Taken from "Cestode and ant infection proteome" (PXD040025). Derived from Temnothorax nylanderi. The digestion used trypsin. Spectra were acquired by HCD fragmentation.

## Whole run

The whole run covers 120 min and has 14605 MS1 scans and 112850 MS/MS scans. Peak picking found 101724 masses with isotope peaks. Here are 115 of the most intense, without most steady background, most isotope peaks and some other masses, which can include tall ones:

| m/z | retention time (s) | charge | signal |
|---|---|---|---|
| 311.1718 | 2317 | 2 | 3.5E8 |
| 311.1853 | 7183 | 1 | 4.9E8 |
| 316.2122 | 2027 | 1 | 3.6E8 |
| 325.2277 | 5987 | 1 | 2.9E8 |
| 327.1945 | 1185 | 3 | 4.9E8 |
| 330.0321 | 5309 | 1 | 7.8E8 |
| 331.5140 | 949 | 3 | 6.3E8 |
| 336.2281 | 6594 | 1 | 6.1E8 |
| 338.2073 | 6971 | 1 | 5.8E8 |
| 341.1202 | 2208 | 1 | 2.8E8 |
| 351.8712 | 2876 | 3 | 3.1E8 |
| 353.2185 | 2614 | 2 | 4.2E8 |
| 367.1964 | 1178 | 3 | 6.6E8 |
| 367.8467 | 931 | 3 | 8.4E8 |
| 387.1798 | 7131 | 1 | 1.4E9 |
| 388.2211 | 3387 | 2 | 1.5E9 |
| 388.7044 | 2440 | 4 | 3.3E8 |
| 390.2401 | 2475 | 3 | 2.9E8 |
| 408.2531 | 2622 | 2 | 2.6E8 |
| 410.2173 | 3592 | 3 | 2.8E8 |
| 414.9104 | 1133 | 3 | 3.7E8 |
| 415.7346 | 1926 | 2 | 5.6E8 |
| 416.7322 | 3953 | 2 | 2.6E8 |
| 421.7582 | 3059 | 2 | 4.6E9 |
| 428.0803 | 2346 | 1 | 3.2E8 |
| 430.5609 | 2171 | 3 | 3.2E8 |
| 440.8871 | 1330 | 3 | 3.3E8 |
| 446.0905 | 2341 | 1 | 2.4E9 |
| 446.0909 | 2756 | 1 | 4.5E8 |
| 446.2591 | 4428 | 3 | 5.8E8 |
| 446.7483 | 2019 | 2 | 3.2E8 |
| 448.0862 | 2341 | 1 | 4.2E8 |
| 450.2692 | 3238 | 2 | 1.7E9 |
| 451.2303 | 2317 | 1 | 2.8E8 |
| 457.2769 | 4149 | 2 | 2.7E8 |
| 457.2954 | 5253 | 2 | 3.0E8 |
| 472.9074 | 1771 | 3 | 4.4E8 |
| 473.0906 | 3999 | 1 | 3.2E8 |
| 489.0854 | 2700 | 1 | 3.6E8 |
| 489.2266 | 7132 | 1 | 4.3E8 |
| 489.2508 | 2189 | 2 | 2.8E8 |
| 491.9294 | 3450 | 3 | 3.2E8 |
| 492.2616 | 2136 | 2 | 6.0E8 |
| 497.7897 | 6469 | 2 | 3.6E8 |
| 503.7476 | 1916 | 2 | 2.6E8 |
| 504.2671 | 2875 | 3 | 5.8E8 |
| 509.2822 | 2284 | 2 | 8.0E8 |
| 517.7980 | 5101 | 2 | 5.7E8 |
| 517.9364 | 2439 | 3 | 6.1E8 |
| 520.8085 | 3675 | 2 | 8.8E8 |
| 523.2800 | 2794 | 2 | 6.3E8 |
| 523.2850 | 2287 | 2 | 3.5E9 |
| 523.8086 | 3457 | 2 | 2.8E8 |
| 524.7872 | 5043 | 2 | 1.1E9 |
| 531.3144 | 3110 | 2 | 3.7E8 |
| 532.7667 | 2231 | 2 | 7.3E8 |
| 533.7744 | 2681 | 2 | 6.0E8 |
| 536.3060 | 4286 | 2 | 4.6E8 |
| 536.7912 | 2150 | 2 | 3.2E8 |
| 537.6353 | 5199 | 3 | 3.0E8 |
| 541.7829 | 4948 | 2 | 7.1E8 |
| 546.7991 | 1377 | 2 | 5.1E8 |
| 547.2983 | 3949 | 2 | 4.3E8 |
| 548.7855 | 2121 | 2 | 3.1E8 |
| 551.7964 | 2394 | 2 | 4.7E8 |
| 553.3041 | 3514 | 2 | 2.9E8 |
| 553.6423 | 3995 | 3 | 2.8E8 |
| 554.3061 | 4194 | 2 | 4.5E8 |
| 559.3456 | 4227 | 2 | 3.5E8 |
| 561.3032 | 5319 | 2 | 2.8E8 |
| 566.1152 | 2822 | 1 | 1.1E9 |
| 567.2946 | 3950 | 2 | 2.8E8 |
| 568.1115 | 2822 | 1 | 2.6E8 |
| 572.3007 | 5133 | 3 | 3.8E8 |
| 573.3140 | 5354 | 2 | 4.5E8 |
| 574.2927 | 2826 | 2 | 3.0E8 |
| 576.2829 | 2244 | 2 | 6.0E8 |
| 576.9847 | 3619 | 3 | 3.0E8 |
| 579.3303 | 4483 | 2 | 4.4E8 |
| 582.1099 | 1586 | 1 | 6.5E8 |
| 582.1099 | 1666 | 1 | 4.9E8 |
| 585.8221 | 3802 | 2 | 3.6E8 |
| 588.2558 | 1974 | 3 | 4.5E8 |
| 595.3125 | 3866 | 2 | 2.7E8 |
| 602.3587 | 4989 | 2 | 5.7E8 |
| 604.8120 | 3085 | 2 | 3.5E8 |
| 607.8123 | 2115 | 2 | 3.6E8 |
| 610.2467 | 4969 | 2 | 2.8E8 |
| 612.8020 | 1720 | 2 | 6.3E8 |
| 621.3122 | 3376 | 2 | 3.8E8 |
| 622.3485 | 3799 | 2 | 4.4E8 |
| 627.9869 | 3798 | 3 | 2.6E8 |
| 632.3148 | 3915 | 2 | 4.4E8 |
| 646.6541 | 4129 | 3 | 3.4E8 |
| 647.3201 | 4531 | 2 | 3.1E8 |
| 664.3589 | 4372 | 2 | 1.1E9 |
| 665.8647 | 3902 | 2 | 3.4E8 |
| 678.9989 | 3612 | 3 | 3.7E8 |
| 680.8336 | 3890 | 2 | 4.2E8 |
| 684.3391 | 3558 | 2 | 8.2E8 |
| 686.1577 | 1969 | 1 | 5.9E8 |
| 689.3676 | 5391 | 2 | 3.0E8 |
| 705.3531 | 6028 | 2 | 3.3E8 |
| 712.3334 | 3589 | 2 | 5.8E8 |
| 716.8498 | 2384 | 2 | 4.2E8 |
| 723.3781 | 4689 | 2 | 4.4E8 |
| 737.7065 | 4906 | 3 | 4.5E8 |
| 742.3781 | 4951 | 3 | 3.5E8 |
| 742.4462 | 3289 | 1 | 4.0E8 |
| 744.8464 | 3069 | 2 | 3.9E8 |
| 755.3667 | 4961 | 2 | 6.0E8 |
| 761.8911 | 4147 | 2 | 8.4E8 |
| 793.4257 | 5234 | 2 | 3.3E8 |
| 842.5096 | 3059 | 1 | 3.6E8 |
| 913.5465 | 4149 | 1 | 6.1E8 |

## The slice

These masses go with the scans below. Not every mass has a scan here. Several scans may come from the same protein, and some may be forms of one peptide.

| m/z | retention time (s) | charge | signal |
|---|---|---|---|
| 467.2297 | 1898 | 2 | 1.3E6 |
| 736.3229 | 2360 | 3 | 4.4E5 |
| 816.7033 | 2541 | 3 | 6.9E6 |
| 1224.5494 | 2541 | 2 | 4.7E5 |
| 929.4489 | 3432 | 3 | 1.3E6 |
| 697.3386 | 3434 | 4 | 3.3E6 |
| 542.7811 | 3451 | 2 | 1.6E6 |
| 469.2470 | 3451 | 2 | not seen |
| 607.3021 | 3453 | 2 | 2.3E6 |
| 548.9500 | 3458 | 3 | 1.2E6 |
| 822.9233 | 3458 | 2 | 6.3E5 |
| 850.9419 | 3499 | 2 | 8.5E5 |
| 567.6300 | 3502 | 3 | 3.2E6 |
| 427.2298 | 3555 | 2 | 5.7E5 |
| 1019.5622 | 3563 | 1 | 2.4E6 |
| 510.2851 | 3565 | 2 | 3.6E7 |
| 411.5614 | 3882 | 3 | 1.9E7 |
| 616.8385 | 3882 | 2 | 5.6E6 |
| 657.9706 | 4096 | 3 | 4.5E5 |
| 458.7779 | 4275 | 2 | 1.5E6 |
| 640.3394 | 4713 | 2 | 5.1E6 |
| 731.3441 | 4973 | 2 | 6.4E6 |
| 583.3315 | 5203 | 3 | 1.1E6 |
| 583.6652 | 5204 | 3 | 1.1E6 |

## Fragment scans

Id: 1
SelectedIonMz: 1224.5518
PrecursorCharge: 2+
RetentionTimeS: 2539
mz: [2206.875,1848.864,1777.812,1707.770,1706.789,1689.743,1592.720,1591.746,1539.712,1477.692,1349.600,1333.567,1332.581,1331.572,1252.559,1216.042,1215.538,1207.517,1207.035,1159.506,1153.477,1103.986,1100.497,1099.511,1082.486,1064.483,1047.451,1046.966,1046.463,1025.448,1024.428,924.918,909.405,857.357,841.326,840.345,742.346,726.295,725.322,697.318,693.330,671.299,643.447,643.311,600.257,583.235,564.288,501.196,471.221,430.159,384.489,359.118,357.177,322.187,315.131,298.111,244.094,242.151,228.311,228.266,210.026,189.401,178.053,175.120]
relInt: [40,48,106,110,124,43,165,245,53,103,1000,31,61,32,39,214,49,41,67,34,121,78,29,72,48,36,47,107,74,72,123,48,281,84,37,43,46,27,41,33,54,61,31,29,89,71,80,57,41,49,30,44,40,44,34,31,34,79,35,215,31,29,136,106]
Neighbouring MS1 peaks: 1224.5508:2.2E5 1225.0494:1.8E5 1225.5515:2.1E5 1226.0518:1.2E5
Rank 1: LQDNEAADNKPVEDSEENQFR [0.99]
From: Aminopeptidase N (DBV15_03903, A0A4S2KPJ3, Temnothorax longispinosus)
Assigned peaks: 175.120 -> y1 +R | 322.187 -> y2 +F | 564.288 -> y4 +NQ | 693.330 -> y5 +E | 909.405 -> y7 +SE | 1024.428 -> y8 +D | 1153.477 -> y9 +E | 1252.559 -> y10 +V | 1349.600 -> y11 +P | 1477.692 -> y12 +K | 1591.746 -> y13 +N | 1706.789 -> y14 +D | 1777.812 -> y15 +A | 1848.864 -> y16 +A | 924.918 -> y16++ | 1046.463 -> y18++ +NE | 1103.986 -> y19++ +D | 242.151 -> b2 +LQ | 357.177 -> b3 +D | 471.221 -> b4 +N | 600.257 -> b5 +E | 671.299 -> b6 +A | 742.346 -> b7 +A | 857.357 -> b8 +D | 1099.511 -> b10 +NK | 1539.712 -> b14 | 1331.572 -> y11-H2O | 1332.581 -> y11-NH3 | 1689.743 -> y14-NH3 | 1159.506 -> y20-NH3++ | 583.235 -> b5-NH3 | 725.322 -> b7-NH3 | 840.345 -> b8-NH3 | 1082.486 -> b10-NH3 | 1215.538 -> parent-H2O++ | 1216.042 -> parent-NH3++ | 244.094 -> int(QD) | 315.131 -> int(NEA) | 359.118 -> int(DNE) | 430.159 -> int(DNEA) | 501.196 -> int(EENQ) | 1046.966 -> y18++ isotope

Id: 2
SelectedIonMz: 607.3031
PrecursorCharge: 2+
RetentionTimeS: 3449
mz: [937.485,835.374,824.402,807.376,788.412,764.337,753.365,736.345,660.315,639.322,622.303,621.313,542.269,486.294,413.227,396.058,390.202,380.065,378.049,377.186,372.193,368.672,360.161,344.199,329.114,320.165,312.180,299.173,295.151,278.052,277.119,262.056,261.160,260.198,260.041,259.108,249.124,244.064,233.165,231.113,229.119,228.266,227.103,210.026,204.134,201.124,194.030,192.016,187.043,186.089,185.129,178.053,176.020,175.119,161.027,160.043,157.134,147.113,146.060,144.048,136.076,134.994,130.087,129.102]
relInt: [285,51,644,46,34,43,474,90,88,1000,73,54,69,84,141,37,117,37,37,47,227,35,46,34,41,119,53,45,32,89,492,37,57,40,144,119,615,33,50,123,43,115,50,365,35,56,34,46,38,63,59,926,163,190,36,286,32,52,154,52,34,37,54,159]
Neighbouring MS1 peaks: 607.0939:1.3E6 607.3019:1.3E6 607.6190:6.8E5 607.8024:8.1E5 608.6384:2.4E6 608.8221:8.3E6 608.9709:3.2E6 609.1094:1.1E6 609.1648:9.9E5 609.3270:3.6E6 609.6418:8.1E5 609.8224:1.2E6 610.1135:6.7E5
Rank 1: EFLANPETHR [0.99]
From: Aminopeptidase N (DBV15_03903, A0A4S2KPJ3, Temnothorax longispinosus)
Assigned peaks: 175.119 -> y1 +R | 312.180 -> y2 +H | 413.227 -> y3 +T | 542.269 -> y4 +E | 639.322 -> y5 +P | 320.165 -> y5++ | 753.365 -> y6 +N | 377.186 -> y6++ | 824.402 -> y7 +A | 937.485 -> y8 +L | 277.119 -> b2 +EF | 390.202 -> b3 +L | 295.151 -> y2-NH3 | 621.313 -> y5-H2O | 736.345 -> y6-NH3 | 368.672 -> y6-NH3++ | 807.376 -> y7-NH3 | 259.108 -> b2-H2O | 372.193 -> b3-H2O | 249.124 -> a2 | 157.134 -> int(LA-CO) | 185.129 -> int(LA) | 186.089 -> int(AN) | 227.103 -> int(PE) | 233.165 -> int(FL-CO) | 261.160 -> int(FL) | 299.173 -> int(LAN)

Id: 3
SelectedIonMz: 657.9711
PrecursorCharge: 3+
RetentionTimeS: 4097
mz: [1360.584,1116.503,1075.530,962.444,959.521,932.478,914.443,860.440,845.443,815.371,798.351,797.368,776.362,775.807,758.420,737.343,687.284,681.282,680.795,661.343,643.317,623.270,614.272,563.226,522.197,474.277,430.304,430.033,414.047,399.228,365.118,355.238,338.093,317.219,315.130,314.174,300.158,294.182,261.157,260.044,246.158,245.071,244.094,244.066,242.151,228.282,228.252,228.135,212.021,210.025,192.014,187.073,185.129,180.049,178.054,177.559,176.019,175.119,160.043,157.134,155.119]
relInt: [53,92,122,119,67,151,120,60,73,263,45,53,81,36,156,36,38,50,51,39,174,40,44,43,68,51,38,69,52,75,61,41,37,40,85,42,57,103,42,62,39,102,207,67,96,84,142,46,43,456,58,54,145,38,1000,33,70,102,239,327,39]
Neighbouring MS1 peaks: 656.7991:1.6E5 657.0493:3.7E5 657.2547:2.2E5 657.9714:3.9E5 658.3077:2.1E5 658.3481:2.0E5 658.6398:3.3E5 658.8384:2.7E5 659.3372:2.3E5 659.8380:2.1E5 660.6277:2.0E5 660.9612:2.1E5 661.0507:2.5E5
Rank 1: ALQDALDESDVPH(+57.02)DDFK [0.30]
From: Aminopeptidase N (DBV15_03903, A0A4S2KPJ3, Temnothorax longispinosus), if the peptide is right
Assigned peaks: 294.182 -> y2 +FK | 815.371 -> y6 | 914.443 -> y7 +V | 1116.503 -> y9 +SD | 623.270 -> y10++ +E | 1360.584 -> y11 +D | 680.795 -> y11++ | 737.343 -> y12++ +L | 185.129 -> b2 +AL | 797.368 -> y6-H2O | 798.351 -> y6-NH3 | 614.272 -> y10-H2O++ | 157.134 -> a2 | 300.158 -> int(DAL) | 315.130 -> int(QDA) | 522.197 -> int(PH(+57.02)DD)

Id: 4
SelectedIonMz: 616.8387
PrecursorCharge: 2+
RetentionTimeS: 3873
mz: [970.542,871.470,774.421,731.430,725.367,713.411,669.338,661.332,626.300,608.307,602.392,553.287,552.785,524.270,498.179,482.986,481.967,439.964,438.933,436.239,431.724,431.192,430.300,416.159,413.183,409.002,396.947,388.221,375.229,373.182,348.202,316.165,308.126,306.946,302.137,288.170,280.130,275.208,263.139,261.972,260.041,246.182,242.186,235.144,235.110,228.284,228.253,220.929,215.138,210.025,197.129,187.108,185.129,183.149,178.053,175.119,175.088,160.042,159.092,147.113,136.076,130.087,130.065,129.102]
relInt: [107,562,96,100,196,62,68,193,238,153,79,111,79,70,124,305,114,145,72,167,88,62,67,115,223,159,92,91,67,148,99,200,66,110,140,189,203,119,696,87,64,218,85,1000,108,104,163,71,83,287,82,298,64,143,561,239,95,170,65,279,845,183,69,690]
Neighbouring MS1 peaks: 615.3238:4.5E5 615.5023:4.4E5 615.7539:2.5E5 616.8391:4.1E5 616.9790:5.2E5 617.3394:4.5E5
Rank 1: YVVPIHYN(+0.98)VK [0.95]
From: Aminopeptidase N (DBV15_03903, A0A4S2KPJ3, Temnothorax longispinosus)
Assigned peaks: 147.113 -> y1 +K | 246.182 -> y2 +V | 524.270 -> y4 +YN(+0.98) | 661.332 -> y5 +H | 774.421 -> y6 +I | 871.470 -> y7 +P | 436.239 -> y7++ | 970.542 -> y8 +V | 263.139 -> b2 +YV | 129.102 -> y1-H2O | 130.087 -> y1-NH3 | 235.144 -> a2 | 348.202 -> int(PIH) | 416.159 -> int(HYN(+0.98)) | 725.367 -> int(PIHYN(+0.98)V) | 136.076 -> immonium Y

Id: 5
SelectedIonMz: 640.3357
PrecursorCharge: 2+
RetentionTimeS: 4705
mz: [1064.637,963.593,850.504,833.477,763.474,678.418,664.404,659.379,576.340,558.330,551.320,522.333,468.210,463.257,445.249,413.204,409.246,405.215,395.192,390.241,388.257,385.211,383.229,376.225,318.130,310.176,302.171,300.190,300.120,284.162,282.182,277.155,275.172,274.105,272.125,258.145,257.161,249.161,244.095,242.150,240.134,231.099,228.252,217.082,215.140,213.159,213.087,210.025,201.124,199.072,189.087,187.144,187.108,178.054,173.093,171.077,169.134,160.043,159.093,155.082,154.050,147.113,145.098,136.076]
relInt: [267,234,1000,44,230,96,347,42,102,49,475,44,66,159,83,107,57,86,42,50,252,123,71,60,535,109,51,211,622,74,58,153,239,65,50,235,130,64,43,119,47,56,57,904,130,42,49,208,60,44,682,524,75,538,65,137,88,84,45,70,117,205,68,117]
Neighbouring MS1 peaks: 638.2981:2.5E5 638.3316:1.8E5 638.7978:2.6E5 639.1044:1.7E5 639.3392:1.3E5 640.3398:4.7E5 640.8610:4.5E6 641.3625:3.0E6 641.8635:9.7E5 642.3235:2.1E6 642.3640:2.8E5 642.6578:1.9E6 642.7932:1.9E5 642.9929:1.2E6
Rank 1: ATENWGVIVYK [0.70]
From: Aminopeptidase N (DBV15_03903, A0A4S2KPJ3, Temnothorax longispinosus), if the peptide is right
Assigned peaks: 147.113 -> y1 +K | 310.176 -> y2 +Y | 409.246 -> y3 +V | 522.333 -> y4 +I | 678.418 -> y6 +GV | 173.093 -> b2 +AT | 155.082 -> b2-H2O | 145.098 -> a2 | 136.076 -> immonium Y | 159.093 -> immonium W
Likely interfering peptide: SETISVIYLQK [z=2] - 217.082 -> b2 | 275.172 -> y2 | 318.130 -> b3 | 388.257 -> y3 | 551.320 -> y4 | 664.404 -> y5 | 763.474 -> y6 | 850.504 -> y7 | 963.593 -> y8 | 1064.637 -> y9

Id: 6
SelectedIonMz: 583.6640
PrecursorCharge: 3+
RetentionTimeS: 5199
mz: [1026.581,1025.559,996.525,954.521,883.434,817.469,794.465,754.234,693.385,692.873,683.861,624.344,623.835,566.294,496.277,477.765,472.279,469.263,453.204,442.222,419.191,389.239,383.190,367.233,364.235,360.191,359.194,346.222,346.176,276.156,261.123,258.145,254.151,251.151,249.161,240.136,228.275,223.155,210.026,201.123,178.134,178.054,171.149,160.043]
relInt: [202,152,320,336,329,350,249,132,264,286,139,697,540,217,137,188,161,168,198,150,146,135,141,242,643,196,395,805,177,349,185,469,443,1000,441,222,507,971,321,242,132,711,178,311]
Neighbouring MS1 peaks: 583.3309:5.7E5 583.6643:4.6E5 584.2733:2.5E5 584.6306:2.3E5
Rank 1: HLLPYVAHSLDIIEK at M+1 [0.99]
From: Aminopeptidase N (DBV15_03903, A0A4S2KPJ3, Temnothorax longispinosus)
Assigned peaks: 276.156 -> y2 +EK | 389.239 -> y3 +I | 817.469 -> y7 | 954.521 -> y8 +H | 477.765 -> y8++ | 1025.559 -> y9 +A | 692.873 -> y12++ +PYV | 251.151 -> b2 +HL | 364.235 -> b3 +L | 624.344 -> b5 +PY | 794.465 -> b7 +VA | 623.835 -> b11++ | 258.145 -> y2-H2O | 683.861 -> y12-H2O++ | 346.222 -> b3-H2O | 223.155 -> a2 | 201.123 -> int(SL) | 261.123 -> int(PY) | 360.191 -> int(PYV)

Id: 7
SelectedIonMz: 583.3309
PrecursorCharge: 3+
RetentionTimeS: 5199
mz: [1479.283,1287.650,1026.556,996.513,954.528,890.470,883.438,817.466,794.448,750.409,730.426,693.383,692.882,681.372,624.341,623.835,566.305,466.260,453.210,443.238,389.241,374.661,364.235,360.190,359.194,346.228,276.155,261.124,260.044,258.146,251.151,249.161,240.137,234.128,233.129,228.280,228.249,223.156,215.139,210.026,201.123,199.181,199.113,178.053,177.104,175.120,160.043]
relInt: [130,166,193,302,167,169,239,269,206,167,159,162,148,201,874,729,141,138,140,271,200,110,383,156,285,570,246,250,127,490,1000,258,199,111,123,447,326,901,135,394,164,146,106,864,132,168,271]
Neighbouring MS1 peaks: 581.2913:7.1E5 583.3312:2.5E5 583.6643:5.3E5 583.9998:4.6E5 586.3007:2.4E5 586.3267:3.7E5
Rank 1: HLLPYVAHSLDIIEK [0.99]
From: Aminopeptidase N (DBV15_03903, A0A4S2KPJ3, Temnothorax longispinosus)
Assigned peaks: 276.155 -> y2 +EK | 389.241 -> y3 +I | 730.426 -> y6 +LDI | 817.466 -> y7 +S | 954.528 -> y8 +H | 692.882 -> y12++ | 251.151 -> b2 +HL | 364.235 -> b3 +L | 624.341 -> b5 +PY | 794.448 -> b7 +VA | 466.260 -> b8++ +H | 623.835 -> b11++ +SLD | 258.146 -> y2-H2O | 346.228 -> b3-H2O | 223.156 -> a2 | 201.123 -> int(SL) | 233.129 -> int(PY-CO) | 261.124 -> int(PY) | 360.190 -> int(PYV) | 453.210 -> int(HSLD) | 693.383 -> y12++ isotope

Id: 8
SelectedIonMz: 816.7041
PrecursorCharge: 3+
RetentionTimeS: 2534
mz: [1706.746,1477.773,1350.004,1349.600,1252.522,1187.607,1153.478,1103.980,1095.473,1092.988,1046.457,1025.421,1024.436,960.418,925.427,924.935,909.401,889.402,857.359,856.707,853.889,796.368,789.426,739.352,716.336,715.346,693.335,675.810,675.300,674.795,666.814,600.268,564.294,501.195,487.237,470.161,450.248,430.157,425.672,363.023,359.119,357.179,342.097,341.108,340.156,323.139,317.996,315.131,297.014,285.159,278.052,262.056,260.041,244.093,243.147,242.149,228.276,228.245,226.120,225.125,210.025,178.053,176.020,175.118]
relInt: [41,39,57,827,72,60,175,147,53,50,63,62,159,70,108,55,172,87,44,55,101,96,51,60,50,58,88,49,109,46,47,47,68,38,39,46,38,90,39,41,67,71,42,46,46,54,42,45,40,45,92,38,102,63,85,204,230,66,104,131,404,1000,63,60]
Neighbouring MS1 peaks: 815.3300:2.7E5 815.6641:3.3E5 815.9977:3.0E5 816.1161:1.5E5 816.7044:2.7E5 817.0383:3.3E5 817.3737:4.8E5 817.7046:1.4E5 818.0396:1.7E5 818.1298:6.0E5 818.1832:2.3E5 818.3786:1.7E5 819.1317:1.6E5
The same neutral mass as scan 1, at another charge and at about the same time. Recurring here: scan 1's y5, y7, y8, y9, y11, y16++, y18++ and y19++.
Rank 1: LQDNEAADNKPVEDSEENQFR [0.99]
From: Aminopeptidase N (DBV15_03903, A0A4S2KPJ3, Temnothorax longispinosus)
Assigned peaks: 175.118 -> y1 +R | 450.248 -> y3 +QF | 564.294 -> y4 +N | 693.335 -> y5 +E | 909.401 -> y7 +SE | 1024.436 -> y8 +D | 1153.478 -> y9 +E | 1252.522 -> y10 +V | 1349.600 -> y11 +P | 675.300 -> y11++ | 739.352 -> y12++ +K | 796.368 -> y13++ +N | 1706.746 -> y14 +D | 853.889 -> y14++ | 889.402 -> y15++ +A | 924.935 -> y16++ +A | 1046.457 -> y18++ +NE | 1103.980 -> y19++ +D | 242.149 -> b2 +LQ | 357.179 -> b3 +D | 600.268 -> b5 +NE | 857.359 -> b8 +AAD | 1095.473 -> y19-NH3++ | 225.125 -> b2-NH3 | 340.156 -> b3-NH3 | 243.147 -> int(NK) | 244.093 -> int(QD) | 315.131 -> int(NEA) | 341.108 -> int(DNE-H2O) | 359.119 -> int(DNE) | 430.157 -> int(DNEA) | 501.195 -> int(EENQ)

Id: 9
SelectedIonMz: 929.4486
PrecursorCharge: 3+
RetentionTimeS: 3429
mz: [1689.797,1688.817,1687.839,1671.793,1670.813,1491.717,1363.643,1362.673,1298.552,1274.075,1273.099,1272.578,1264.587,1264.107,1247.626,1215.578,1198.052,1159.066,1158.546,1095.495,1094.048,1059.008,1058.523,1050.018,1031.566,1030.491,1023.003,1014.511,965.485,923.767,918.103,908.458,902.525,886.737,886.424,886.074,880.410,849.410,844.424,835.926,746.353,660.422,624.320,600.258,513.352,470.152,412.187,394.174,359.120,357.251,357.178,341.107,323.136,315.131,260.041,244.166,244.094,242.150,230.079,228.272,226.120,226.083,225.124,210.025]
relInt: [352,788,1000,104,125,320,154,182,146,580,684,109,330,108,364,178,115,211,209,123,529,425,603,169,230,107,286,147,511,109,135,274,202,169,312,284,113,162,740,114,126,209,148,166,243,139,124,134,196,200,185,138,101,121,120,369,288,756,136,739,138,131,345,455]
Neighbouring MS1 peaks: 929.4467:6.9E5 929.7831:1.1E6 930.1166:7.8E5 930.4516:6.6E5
Relative to scan 8, the neutral mass is about 338.23 Da heavier. Recurring here: scan 8's b2, b3 and b5. Moved by the same mass: scan 8's y1 to 513.352 (y4 here), y4 to 902.525 (y7 here), y5 to 1031.566 (y8 here), y7 to 1247.626 (y10 here), y8 to 1362.673 (y11 here).
Rank 1: LQDNEAADNKPVEDSEENQFRLPK [0.99]
From: Aminopeptidase N (DBV15_03903, A0A4S2KPJ3, Temnothorax longispinosus)
Assigned peaks: 244.166 -> y2 +PK | 357.251 -> y3 +L | 513.352 -> y4 +R | 660.422 -> y5 +F | 902.525 -> y7 +NQ | 1031.566 -> y8 +E | 1247.626 -> y10 +SE | 624.320 -> y10++ | 1362.673 -> y11 +D | 1491.717 -> y12 +E | 746.353 -> y12++ | 1687.839 -> y14 +PV | 844.424 -> y14++ | 908.458 -> y15++ +K | 965.485 -> y16++ +N | 1023.003 -> y17++ +D | 1058.523 -> y18++ +A | 1094.048 -> y19++ +A | 1158.546 -> y20++ +E | 1215.578 -> y21++ +N | 1273.099 -> y22++ +D | 242.150 -> b2 +LQ | 357.178 -> b3 +D | 600.258 -> b5 +NE | 1670.813 -> y14-NH3 | 1050.018 -> y18-NH3++ | 1264.107 -> y22-H2O++ | 1264.587 -> y22-NH3++ | 225.124 -> b2-NH3 | 923.767 -> parent-NH3+++ | 230.079 -> int(DN) | 244.094 -> int(QD) | 315.131 -> int(NEA) | 359.120 -> int(DNE)

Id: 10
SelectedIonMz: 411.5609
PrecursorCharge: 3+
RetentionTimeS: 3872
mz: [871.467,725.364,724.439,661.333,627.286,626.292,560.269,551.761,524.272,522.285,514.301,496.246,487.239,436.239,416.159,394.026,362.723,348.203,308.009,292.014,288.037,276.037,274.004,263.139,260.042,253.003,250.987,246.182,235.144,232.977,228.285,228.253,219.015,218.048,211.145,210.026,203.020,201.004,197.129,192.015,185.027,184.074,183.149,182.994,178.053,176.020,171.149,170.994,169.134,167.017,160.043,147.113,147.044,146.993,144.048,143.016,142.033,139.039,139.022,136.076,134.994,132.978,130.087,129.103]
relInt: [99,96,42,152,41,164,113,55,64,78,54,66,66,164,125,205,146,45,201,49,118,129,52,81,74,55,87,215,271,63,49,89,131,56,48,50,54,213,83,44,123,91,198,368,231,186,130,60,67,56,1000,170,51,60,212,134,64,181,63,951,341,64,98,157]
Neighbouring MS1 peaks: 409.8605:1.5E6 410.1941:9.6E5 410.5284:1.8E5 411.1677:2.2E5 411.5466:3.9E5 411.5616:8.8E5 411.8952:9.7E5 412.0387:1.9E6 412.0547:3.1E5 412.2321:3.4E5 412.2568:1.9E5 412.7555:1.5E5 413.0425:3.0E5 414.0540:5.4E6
Same neutral mass as scan 4, in a different charge state and at about the same time. Recurring here: scan 4's b2, y1, y2, y4, y5, y7 and y7++.
Rank 1: YVVPIHYN(+0.98)VK [0.85]
From: Aminopeptidase N (DBV15_03903, A0A4S2KPJ3, Temnothorax longispinosus)
Assigned peaks: 147.113 -> y1 +K | 246.182 -> y2 +V | 524.272 -> y4 +YN(+0.98) | 661.333 -> y5 +H | 871.467 -> y7 +PI | 436.239 -> y7++ | 263.139 -> b2 +YV | 129.103 -> y1-H2O | 130.087 -> y1-NH3 | 235.144 -> a2 | 348.203 -> int(PIH) | 416.159 -> int(HYN(+0.98)) | 626.292 -> int(PIHYN(+0.98)) | 725.364 -> int(PIHYN(+0.98)V) | 136.076 -> immonium Y

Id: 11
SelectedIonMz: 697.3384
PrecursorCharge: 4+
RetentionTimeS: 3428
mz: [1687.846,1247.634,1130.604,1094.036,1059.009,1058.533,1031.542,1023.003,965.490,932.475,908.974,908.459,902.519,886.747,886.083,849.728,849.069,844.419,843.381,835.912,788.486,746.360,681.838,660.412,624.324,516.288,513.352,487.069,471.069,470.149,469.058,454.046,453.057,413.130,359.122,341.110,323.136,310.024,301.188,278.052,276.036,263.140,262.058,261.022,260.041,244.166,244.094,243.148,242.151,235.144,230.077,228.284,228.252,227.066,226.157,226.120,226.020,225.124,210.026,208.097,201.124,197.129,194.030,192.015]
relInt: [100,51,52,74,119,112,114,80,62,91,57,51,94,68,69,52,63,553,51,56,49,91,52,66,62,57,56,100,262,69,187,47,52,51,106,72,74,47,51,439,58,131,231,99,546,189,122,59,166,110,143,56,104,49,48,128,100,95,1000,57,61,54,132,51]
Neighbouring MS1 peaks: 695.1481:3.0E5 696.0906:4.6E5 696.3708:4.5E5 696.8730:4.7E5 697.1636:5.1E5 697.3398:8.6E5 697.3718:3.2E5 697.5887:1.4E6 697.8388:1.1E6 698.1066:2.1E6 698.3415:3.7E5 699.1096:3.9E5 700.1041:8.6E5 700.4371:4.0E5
The same neutral mass as scan 9, at another charge and at about the same time. Shared peaks include scan 9's y12++, y14, y14++, y15++, y16++, y17++, y18++ and y19++.
Rank 1: LQDNEAADNKPVEDSEENQFRLPK [0.99]
From: Aminopeptidase N (DBV15_03903, A0A4S2KPJ3, Temnothorax longispinosus)
Assigned peaks: 244.166 -> y2 +PK | 513.352 -> y4 +RL | 788.486 -> y6 +QF | 902.519 -> y7 +N | 516.288 -> y8++ +E | 1247.634 -> y10 +SE | 624.324 -> y10++ | 681.838 -> y11++ +D | 746.360 -> y12++ +E | 1687.846 -> y14 +PV | 844.419 -> y14++ | 908.459 -> y15++ +K | 965.490 -> y16++ +N | 1023.003 -> y17++ +D | 1058.533 -> y18++ +A | 1094.036 -> y19++ +A | 849.069 -> y22+++ +DNE | 242.151 -> b2 +LQ | 226.157 -> y2-H2O | 835.912 -> y14-NH3++ | 225.124 -> b2-NH3 | 341.110 -> int(DNE-H2O) | 359.122 -> int(DNE)

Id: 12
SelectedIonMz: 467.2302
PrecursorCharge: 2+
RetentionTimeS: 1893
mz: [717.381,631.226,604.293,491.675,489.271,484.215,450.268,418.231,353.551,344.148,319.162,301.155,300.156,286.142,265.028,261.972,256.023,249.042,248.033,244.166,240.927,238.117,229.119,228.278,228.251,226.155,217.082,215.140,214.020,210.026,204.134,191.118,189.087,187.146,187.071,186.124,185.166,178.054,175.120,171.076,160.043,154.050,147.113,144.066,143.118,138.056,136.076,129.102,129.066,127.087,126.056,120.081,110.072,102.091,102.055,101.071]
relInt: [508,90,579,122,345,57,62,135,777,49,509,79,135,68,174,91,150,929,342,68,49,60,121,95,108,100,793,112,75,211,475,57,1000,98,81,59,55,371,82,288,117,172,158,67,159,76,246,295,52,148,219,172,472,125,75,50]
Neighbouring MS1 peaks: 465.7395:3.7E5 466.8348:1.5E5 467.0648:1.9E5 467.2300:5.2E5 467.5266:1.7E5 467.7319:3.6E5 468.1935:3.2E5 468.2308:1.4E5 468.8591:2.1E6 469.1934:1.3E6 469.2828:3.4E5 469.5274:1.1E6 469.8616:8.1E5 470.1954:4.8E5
Rank 1: SEIDAVDGK [0.99]
From: Aminopeptidase N (DBV15_03903, A0A4S2KPJ3, Temnothorax longispinosus)
Assigned peaks: 147.113 -> y1 +K | 204.134 -> y2 +G | 319.162 -> y3 +D | 418.231 -> y4 +V | 489.271 -> y5 +A | 604.293 -> y6 +D | 717.381 -> y7 +I | 217.082 -> b2 +SE | 129.102 -> y1-H2O | 186.124 -> y2-H2O | 301.155 -> y3-H2O | 189.087 -> a2 | 286.142 -> int(DAV) | 300.156 -> int(IDA) | 102.055 -> immonium E

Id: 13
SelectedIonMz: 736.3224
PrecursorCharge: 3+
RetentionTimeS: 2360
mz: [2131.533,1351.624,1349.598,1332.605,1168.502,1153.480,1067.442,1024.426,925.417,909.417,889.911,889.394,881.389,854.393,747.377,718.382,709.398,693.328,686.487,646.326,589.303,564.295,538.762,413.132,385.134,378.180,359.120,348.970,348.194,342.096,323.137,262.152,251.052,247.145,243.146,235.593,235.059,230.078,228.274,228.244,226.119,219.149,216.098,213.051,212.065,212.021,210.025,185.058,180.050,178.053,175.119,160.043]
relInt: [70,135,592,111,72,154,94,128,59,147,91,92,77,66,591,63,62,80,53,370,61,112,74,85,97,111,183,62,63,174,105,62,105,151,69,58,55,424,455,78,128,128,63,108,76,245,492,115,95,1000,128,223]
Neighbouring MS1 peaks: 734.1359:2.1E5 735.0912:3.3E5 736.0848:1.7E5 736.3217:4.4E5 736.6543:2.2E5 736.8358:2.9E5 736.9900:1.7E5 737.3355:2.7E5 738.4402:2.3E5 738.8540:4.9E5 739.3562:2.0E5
Relative to scan 1, the neutral mass is about 241.14 Da lighter. Shared peaks include scan 1's y1, y4, y5, y7, y8, y9 and y11. Shifted by that mass: scan 1's b4 to 230.078 (b2 here), b5 to 359.120 (b3 here).
Rank 1: DNEAADNKPVEDSEENQFR [0.99]
From: Aminopeptidase N (DBV15_03903, A0A4S2KPJ3, Temnothorax longispinosus)
Assigned peaks: 175.119 -> y1 +R | 564.295 -> y4 +NQF | 693.328 -> y5 +E | 909.417 -> y7 +SE | 1024.426 -> y8 +D | 1153.480 -> y9 +E | 1349.598 -> y11 +PV | 889.394 -> y15++ | 230.078 -> b2 +DN | 359.120 -> b3 +E | 212.065 -> b2-H2O | 213.051 -> b2-NH3 | 342.096 -> b3-NH3 | 413.132 -> b4-NH3

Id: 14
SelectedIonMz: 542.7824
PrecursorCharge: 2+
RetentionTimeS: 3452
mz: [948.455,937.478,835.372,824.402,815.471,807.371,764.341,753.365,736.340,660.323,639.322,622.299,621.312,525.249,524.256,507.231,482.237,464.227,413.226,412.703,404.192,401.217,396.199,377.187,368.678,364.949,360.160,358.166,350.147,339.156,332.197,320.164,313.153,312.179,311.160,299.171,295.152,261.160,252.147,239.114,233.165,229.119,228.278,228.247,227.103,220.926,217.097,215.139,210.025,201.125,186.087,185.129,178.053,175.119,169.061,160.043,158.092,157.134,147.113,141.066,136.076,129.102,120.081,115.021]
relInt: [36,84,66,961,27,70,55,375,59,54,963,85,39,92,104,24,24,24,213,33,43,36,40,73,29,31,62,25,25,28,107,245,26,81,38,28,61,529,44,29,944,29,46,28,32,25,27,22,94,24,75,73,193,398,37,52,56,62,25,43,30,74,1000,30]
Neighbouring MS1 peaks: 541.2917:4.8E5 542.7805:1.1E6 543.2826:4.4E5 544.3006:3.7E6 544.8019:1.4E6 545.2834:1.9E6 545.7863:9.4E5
Relative to scan 2, this peptide measures about 129.04 Da lighter. The two peak together, so the shorter may have broken off the longer in the ion source. Shared peaks include scan 2's y2, y3, y5, y5++, y6, y6++, y7 and y8. Moved by the same mass: scan 2's b3 to 261.160 (b2 here).
Rank 1: FLANPETHR [0.99]
From: Aminopeptidase N (DBV15_03903, A0A4S2KPJ3, Temnothorax longispinosus)
Assigned peaks: 175.119 -> y1 +R | 312.179 -> y2 +H | 413.226 -> y3 +T | 639.322 -> y5 +PE | 320.164 -> y5++ | 753.365 -> y6 +N | 377.187 -> y6++ | 824.402 -> y7 +A | 412.703 -> y7++ | 937.478 -> y8 +L | 261.160 -> b2 +FL | 332.197 -> b3 +A | 158.092 -> y1-NH3 | 295.152 -> y2-NH3 | 396.199 -> y3-NH3 | 524.256 -> y4-H2O | 621.312 -> y5-H2O | 622.299 -> y5-NH3 | 311.160 -> y5-H2O++ | 736.340 -> y6-NH3 | 807.371 -> y7-NH3 | 404.192 -> y7-NH3++ | 233.165 -> a2 | 157.134 -> int(LA-CO) | 185.129 -> int(LA) | 186.087 -> int(AN) | 227.103 -> int(PE) | 239.114 -> int(TH) | 299.171 -> int(LAN) | 120.081 -> immonium F

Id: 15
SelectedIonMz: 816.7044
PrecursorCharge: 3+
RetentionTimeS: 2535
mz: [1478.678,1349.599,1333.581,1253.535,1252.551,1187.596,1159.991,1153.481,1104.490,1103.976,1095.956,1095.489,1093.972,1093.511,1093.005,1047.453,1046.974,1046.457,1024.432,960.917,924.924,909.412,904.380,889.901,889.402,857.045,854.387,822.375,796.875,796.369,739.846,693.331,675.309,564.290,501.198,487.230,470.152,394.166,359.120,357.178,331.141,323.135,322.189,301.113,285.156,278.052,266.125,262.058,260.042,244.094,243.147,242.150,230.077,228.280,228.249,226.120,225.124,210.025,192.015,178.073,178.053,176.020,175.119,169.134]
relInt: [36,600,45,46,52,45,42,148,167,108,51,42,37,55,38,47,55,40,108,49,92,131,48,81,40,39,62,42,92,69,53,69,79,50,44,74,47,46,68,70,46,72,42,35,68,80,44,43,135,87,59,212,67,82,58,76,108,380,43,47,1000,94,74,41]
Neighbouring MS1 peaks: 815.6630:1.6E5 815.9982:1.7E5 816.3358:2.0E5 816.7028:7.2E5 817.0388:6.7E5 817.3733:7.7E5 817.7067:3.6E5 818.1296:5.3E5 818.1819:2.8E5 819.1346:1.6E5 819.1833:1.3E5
Same precursor as scan 8 and at about the same time. Recurring here: scan 8's y9, y11, y11++, y13++, y15++, y16++, y18++ and y19++.
Rank 1: LQDNEAADNKPVEDSEENQFR [0.99]
From: Aminopeptidase N (DBV15_03903, A0A4S2KPJ3, Temnothorax longispinosus)
Assigned peaks: 175.119 -> y1 +R | 322.189 -> y2 +F | 564.290 -> y4 +NQ | 693.331 -> y5 +E | 822.375 -> y6 +E | 909.412 -> y7 +S | 1024.432 -> y8 +D | 1153.481 -> y9 +E | 1252.551 -> y10 +V | 1349.599 -> y11 +P | 675.309 -> y11++ | 796.369 -> y13++ +NK | 889.402 -> y15++ +AD | 924.924 -> y16++ +A | 1046.457 -> y18++ +NE | 1103.976 -> y19++ +D | 242.150 -> b2 +LQ | 357.178 -> b3 +D | 225.124 -> b2-NH3 | 301.113 -> int(ADN) | 359.120 -> int(DNE) | 501.198 -> int(EENQ) | 796.875 -> y13++ isotope | 889.901 -> y15++ isotope

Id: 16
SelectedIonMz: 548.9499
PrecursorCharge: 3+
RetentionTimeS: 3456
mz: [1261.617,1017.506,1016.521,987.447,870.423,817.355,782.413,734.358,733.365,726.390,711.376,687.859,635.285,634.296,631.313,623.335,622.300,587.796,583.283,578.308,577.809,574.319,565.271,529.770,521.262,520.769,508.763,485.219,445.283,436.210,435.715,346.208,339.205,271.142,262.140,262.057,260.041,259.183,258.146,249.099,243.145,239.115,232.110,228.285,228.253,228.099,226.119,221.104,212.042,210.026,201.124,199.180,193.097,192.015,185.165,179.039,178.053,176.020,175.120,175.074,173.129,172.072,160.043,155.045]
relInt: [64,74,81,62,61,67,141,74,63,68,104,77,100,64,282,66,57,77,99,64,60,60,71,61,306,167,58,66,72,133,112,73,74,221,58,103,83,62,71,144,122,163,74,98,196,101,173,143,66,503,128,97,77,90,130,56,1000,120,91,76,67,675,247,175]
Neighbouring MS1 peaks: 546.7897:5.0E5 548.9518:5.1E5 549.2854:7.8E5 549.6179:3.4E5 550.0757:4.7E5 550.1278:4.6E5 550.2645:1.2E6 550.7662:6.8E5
Rank 1: GNVISSASFAHEVAQK [0.99]
From: Aminopeptidase N (DBV15_03903, A0A4S2KPJ3, Temnothorax longispinosus)
Assigned peaks: 346.208 -> y3 +AQK | 445.283 -> y4 +V | 574.319 -> y5 +E | 711.376 -> y6 +H | 782.413 -> y7 +A | 1016.521 -> y9 +SF | 508.763 -> y9++ | 587.796 -> y11++ +SA | 1261.617 -> y12 +S | 631.313 -> y12++ | 687.859 -> y13++ +I | 172.072 -> b2 +GN | 271.142 -> b3 +V | 258.146 -> y2-NH3 | 622.300 -> y12-H2O++ | 155.045 -> b2-NH3 | 243.145 -> a3

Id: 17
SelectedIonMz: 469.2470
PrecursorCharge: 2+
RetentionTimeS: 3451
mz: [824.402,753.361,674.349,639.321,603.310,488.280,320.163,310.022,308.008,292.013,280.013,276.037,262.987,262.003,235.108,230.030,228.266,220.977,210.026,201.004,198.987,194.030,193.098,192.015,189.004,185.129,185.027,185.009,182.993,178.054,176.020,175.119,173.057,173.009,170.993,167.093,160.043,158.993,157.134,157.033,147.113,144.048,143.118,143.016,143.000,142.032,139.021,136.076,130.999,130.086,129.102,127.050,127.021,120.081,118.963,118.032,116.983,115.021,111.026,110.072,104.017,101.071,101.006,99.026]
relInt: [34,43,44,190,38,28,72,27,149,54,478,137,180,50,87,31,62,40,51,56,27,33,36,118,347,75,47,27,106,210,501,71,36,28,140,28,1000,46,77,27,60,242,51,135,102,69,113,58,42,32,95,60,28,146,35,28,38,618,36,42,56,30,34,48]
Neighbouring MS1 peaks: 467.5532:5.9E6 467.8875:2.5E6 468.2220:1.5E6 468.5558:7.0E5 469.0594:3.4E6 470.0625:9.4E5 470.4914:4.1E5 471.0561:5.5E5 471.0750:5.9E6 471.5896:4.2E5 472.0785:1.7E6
Rank 1: LANPETHR [0.45]
From: Aminopeptidase N (DBV15_03903, A0A4S2KPJ3, Temnothorax longispinosus), if the peptide is right
Assigned peaks: 175.119 -> y1 +R | 639.321 -> y5 | 320.163 -> y5++ | 753.361 -> y6 +N | 824.402 -> y7 +A | 185.129 -> b2 +LA | 157.134 -> a2 | 110.072 -> immonium H

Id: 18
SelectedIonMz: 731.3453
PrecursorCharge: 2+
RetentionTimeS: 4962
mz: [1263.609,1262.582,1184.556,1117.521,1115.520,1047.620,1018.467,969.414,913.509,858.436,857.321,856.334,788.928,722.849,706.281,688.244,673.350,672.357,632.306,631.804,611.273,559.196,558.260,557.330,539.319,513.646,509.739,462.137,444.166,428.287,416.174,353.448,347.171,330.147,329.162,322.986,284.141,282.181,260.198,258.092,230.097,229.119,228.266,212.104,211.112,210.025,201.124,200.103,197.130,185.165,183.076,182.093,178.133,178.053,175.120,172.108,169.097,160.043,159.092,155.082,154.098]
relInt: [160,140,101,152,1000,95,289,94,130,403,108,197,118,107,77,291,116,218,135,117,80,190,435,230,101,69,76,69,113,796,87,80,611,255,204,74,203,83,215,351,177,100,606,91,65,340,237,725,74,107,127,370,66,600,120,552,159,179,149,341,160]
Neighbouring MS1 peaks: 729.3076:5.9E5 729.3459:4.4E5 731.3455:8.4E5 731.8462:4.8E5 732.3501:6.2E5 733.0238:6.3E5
Rank 1: QAFPC(+57.02)WDEPAIK [0.99]
From: Aminopeptidase N (DBV15_03903, A0A4S2KPJ3, Temnothorax longispinosus)
Assigned peaks: 260.198 -> y2 +IK | 428.287 -> y4 +PA | 557.330 -> y5 +E | 672.357 -> y6 +D | 858.436 -> y7 +W | 1018.467 -> y8 +C(+57.02) | 509.739 -> y8++ | 1115.520 -> y9 +P | 558.260 -> y9++ | 1262.582 -> y10 +F | 631.804 -> y10++ | 200.103 -> b2 +QA | 347.171 -> b3 +F | 539.319 -> y5-H2O | 182.093 -> b2-H2O | 183.076 -> b2-NH3 | 329.162 -> b3-H2O | 330.147 -> b3-NH3 | 172.108 -> a2 | 169.097 -> int(PA) | 230.097 -> int(PC(+57.02)-CO) | 258.092 -> int(PC(+57.02)) | 282.181 -> int(PAI) | 559.196 -> int(PC(+57.02)WD) | 688.244 -> int(PC(+57.02)WDE) | 159.092 -> immonium W | 632.306 -> y10++ isotope

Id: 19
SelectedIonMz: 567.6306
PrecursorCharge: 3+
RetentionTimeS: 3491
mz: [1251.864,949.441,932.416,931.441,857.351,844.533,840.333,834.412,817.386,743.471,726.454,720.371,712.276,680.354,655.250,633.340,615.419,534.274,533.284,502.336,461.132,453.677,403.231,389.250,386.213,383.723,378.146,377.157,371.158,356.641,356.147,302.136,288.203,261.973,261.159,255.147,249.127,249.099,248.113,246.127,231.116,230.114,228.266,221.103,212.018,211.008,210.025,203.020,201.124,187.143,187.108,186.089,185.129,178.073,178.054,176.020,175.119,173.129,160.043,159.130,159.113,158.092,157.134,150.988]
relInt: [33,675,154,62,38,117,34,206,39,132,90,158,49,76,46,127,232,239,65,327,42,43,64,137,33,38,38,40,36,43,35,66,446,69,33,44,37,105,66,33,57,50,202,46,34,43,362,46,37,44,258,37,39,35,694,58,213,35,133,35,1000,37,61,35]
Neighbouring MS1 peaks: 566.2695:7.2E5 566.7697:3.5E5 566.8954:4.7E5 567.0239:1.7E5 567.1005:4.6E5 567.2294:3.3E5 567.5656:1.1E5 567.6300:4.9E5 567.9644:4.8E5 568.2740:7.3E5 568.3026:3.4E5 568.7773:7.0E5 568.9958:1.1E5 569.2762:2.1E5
Rank 1: QHEYNGQTQILTLR [0.99]
From: Aminopeptidase N (DBV15_03903, A0A4S2KPJ3, Temnothorax longispinosus)
Assigned peaks: 175.119 -> y1 +R | 288.203 -> y2 +L | 389.250 -> y3 +T | 502.336 -> y4 +L | 615.419 -> y5 +I | 743.471 -> y6 +Q | 844.533 -> y7 +T | 857.351 -> b7 | 158.092 -> y1-NH3 | 726.454 -> y6-NH3 | 248.113 -> b2-H2O | 249.099 -> b2-NH3 | 377.157 -> b3-H2O | 378.146 -> b3-NH3 | 655.250 -> b5-NH3 | 712.276 -> b6-NH3 | 356.147 -> b6-H2O++ | 356.641 -> b6-NH3++ | 840.333 -> b7-NH3
Likely interfering peptide: SVDNSVMDLR [z=2] - 187.108 -> b2 | 302.136 -> b3 | 403.231 -> y3 | 534.274 -> y4 | 633.340 -> y5 | 720.371 -> y6 | 834.412 -> y7 | 949.441 -> y8

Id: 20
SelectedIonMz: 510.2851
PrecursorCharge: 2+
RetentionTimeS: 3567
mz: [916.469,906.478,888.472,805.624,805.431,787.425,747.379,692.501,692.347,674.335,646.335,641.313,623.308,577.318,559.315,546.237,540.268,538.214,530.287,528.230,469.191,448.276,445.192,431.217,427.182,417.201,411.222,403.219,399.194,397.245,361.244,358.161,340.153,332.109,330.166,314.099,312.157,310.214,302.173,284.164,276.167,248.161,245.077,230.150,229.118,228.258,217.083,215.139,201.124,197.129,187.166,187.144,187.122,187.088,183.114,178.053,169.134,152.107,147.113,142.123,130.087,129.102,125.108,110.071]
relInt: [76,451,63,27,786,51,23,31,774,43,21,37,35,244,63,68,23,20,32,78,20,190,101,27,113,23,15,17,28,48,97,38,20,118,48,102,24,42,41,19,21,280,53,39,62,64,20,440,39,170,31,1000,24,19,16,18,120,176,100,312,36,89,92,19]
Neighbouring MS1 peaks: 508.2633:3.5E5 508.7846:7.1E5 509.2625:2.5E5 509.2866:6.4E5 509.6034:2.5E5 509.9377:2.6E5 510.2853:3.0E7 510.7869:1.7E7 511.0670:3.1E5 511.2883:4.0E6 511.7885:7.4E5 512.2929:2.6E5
Rank 1: LTIDESLTK [0.99]
From: Aminopeptidase N (DBV15_03903, A0A4S2KPJ3, Temnothorax longispinosus)
Assigned peaks: 147.113 -> y1 +K | 248.161 -> y2 +T | 361.244 -> y3 +L | 448.276 -> y4 +S | 577.318 -> y5 +E | 692.347 -> y6 +D | 805.431 -> y7 +I | 403.219 -> y7++ | 906.478 -> y8 +T | 215.139 -> b2 +LT | 129.102 -> y1-H2O | 130.087 -> y1-NH3 | 230.150 -> y2-H2O | 674.335 -> y6-H2O | 787.425 -> y7-H2O | 888.472 -> y8-H2O | 197.129 -> b2-H2O | 310.214 -> b3-H2O | 641.313 -> b6-H2O | 187.144 -> a2 | 183.114 -> int(SL-H2O) | 201.124 -> int(SL) | 217.083 -> int(ES) | 229.118 -> int(ID) | 245.077 -> int(DE) | 302.173 -> int(SLT) | 312.157 -> int(TID-H2O) | 314.099 -> int(DES-H2O) | 330.166 -> int(TID) | 332.109 -> int(DES) | 340.153 -> int(IDE-H2O) | 358.161 -> int(IDE) | 431.217 -> int(ESLT) | 445.192 -> int(IDES)

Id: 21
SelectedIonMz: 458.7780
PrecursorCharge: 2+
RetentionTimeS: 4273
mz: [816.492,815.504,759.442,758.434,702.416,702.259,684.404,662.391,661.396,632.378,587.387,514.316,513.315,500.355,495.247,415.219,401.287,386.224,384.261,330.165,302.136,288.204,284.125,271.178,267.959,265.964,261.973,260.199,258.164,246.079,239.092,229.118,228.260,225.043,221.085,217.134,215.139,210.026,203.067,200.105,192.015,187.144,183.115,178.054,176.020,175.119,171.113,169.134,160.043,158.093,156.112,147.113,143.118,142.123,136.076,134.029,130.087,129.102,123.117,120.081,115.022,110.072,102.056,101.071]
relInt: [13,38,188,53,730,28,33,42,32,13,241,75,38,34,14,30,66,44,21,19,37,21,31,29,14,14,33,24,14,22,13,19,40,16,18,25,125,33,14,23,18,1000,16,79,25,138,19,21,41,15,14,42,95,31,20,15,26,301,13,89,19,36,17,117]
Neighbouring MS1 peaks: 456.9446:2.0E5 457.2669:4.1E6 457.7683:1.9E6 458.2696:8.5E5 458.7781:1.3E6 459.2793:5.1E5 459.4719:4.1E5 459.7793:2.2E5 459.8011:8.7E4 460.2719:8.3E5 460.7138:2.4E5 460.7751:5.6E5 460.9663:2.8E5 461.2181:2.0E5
Rank 1: TLDSVLLR [0.99]
From: Aminopeptidase N (DBV15_03903, A0A4S2KPJ3, Temnothorax longispinosus)
Assigned peaks: 175.119 -> y1 +R | 288.204 -> y2 +L | 401.287 -> y3 +L | 500.355 -> y4 +V | 587.387 -> y5 +S | 702.416 -> y6 +D | 815.504 -> y7 +L | 215.139 -> b2 +TL | 330.165 -> b3 +D | 158.093 -> y1-NH3 | 271.178 -> y2-NH3 | 384.261 -> y3-NH3 | 684.404 -> y6-H2O | 187.144 -> a2 | 203.067 -> int(DS) | 229.118 -> int(LD) | 284.125 -> int(DSV-H2O) | 302.136 -> int(DSV) | 415.219 -> int(LDSV)

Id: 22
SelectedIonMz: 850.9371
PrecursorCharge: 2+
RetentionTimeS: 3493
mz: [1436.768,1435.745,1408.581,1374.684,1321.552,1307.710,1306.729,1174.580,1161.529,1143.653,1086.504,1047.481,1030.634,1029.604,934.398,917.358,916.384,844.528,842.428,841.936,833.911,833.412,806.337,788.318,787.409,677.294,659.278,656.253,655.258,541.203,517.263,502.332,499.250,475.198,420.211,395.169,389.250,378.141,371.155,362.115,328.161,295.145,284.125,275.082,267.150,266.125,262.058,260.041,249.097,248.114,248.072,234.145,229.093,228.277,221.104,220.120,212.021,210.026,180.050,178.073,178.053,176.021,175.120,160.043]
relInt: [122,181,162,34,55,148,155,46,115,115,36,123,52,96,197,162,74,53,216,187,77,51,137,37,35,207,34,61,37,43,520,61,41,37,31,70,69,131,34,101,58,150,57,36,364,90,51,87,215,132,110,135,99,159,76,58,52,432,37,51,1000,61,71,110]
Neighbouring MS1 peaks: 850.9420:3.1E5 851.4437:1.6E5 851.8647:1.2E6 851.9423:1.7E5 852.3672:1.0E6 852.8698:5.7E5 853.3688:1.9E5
Same neutral mass as scan 19, in a different charge state and at about the same time. Recurring here: that scan's y1, y3, y4 and y7.
Rank 1: QHEYNGQTQILTLR [0.99]
From: Aminopeptidase N (DBV15_03903, A0A4S2KPJ3, Temnothorax longispinosus)
Assigned peaks: 175.120 -> y1 +R | 389.250 -> y3 +TL | 502.332 -> y4 +L | 844.528 -> y7 +TQI | 1029.604 -> y9 +GQ | 1143.653 -> y10 +N | 1306.729 -> y11 +Y | 1435.745 -> y12 +E | 266.125 -> b2 +QH | 395.169 -> b3 +E | 248.114 -> b2-H2O | 249.097 -> b2-NH3 | 378.141 -> b3-NH3 | 541.203 -> b4-NH3 | 655.258 -> b5-NH3 | 841.936 -> parent-H2O++ | 842.428 -> parent-NH3++
Likely interfering peptide: FFSC(+57.02)NIQEC(+57.02)PGESK [z=2] - 234.145 -> y2 | 295.145 -> b2 | 420.211 -> y4 | 517.263 -> y5 | 656.253 -> b5 | 677.294 -> y6 | 806.337 -> y7 | 934.398 -> y8 | 1047.481 -> y9 | 1161.529 -> y10 | 1321.552 -> y11 | 1408.581 -> y12

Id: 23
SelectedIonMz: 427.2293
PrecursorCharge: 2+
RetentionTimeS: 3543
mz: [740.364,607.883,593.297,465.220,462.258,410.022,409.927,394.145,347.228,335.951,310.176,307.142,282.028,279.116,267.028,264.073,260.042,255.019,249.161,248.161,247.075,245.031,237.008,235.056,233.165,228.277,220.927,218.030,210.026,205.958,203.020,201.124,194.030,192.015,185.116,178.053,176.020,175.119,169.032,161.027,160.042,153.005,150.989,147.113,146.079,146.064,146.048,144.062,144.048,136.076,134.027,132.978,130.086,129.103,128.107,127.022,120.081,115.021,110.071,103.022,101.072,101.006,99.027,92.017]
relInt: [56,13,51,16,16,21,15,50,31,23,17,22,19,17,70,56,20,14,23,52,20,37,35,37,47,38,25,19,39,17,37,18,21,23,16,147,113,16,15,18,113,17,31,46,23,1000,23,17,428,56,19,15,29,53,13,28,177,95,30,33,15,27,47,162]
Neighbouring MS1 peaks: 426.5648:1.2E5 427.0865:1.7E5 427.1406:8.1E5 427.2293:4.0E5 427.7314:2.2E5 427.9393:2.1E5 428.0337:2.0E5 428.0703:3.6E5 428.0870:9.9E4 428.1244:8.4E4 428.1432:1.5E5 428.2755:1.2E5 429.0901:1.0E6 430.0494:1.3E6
Rank 1: IFMDVTK [0.90]
From: Aminopeptidase N (DBV15_03903, A0A4S2KPJ3, Temnothorax longispinosus)
Assigned peaks: 147.113 -> y1 +K | 248.161 -> y2 +T | 347.228 -> y3 +V | 462.258 -> y4 +D | 593.297 -> y5 +M | 740.364 -> y6 +F | 129.103 -> y1-H2O | 130.086 -> y1-NH3 | 233.165 -> a2 | 120.081 -> immonium F

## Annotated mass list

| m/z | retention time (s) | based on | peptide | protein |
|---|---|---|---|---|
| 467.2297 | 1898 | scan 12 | SEIDAVDGK | Aminopeptidase N (A0A4S2KPJ3) |
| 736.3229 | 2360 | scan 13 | DNEAADNKPVEDSEENQFR | Aminopeptidase N (A0A4S2KPJ3) |
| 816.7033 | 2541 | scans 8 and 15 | LQDNEAADNKPVEDSEENQFR | Aminopeptidase N (A0A4S2KPJ3) |
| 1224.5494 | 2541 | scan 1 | LQDNEAADNKPVEDSEENQFR | Aminopeptidase N (A0A4S2KPJ3) |
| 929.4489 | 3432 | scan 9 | LQDNEAADNKPVEDSEENQFRLPK | Aminopeptidase N (A0A4S2KPJ3) |
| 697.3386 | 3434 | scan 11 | LQDNEAADNKPVEDSEENQFRLPK | Aminopeptidase N (A0A4S2KPJ3) |
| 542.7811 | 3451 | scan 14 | FLANPETHR | Aminopeptidase N (A0A4S2KPJ3) |
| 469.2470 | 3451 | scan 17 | LANPETHR (only a guess) | Aminopeptidase N (A0A4S2KPJ3), if the peptide is right |
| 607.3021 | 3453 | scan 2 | EFLANPETHR | Aminopeptidase N (A0A4S2KPJ3) |
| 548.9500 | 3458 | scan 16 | GNVISSASFAHEVAQK | Aminopeptidase N (A0A4S2KPJ3) |
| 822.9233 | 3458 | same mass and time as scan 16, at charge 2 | GNVISSASFAHEVAQK | Aminopeptidase N (A0A4S2KPJ3) |
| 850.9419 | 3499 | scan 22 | QHEYNGQTQILTLR | Aminopeptidase N (A0A4S2KPJ3) |
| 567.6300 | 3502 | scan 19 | QHEYNGQTQILTLR | Aminopeptidase N (A0A4S2KPJ3) |
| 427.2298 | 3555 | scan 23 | IFMDVTK | Aminopeptidase N (A0A4S2KPJ3) |
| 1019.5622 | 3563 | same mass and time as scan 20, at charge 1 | LTIDESLTK | Aminopeptidase N (A0A4S2KPJ3) |
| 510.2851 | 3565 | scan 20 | LTIDESLTK | Aminopeptidase N (A0A4S2KPJ3) |
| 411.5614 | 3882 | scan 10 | YVVPIHYN(+0.98)VK | Aminopeptidase N (A0A4S2KPJ3) |
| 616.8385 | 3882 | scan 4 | YVVPIHYN(+0.98)VK | Aminopeptidase N (A0A4S2KPJ3) |
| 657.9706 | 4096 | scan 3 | ALQDALDESDVPH(+57.02)DDFK (only a guess) | Aminopeptidase N (A0A4S2KPJ3), if the peptide is right |
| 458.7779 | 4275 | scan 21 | TLDSVLLR | Aminopeptidase N (A0A4S2KPJ3) |
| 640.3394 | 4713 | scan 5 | ATENWGVIVYK (uncertain) | Aminopeptidase N (A0A4S2KPJ3), if the peptide is right |
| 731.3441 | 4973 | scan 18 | QAFPC(+57.02)WDEPAIK | Aminopeptidase N (A0A4S2KPJ3) |
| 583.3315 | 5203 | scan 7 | HLLPYVAHSLDIIEK | Aminopeptidase N (A0A4S2KPJ3) |
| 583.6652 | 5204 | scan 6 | HLLPYVAHSLDIIEK at M+1 | Aminopeptidase N (A0A4S2KPJ3) |

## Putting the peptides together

- Scans 1, 2, 4, 6, 7, 8, 9, 10, 11, 12, 13, 14, 15, 16, 18, 19, 20, 21, 22 and 23: 14 peptides of Aminopeptidase N (DBV15_03903, A0A4S2KPJ3, Temnothorax longispinosus). These scans cover residues 3376-3385, 3732-3747, 3867-3874, 4116-4122, 5310-5343, 5379-5387, 5406-5419, 5475-5486, 5510-5518 and 5558-5572 of its 8862 residues. Scans 3, 5 and 17 may belong here too.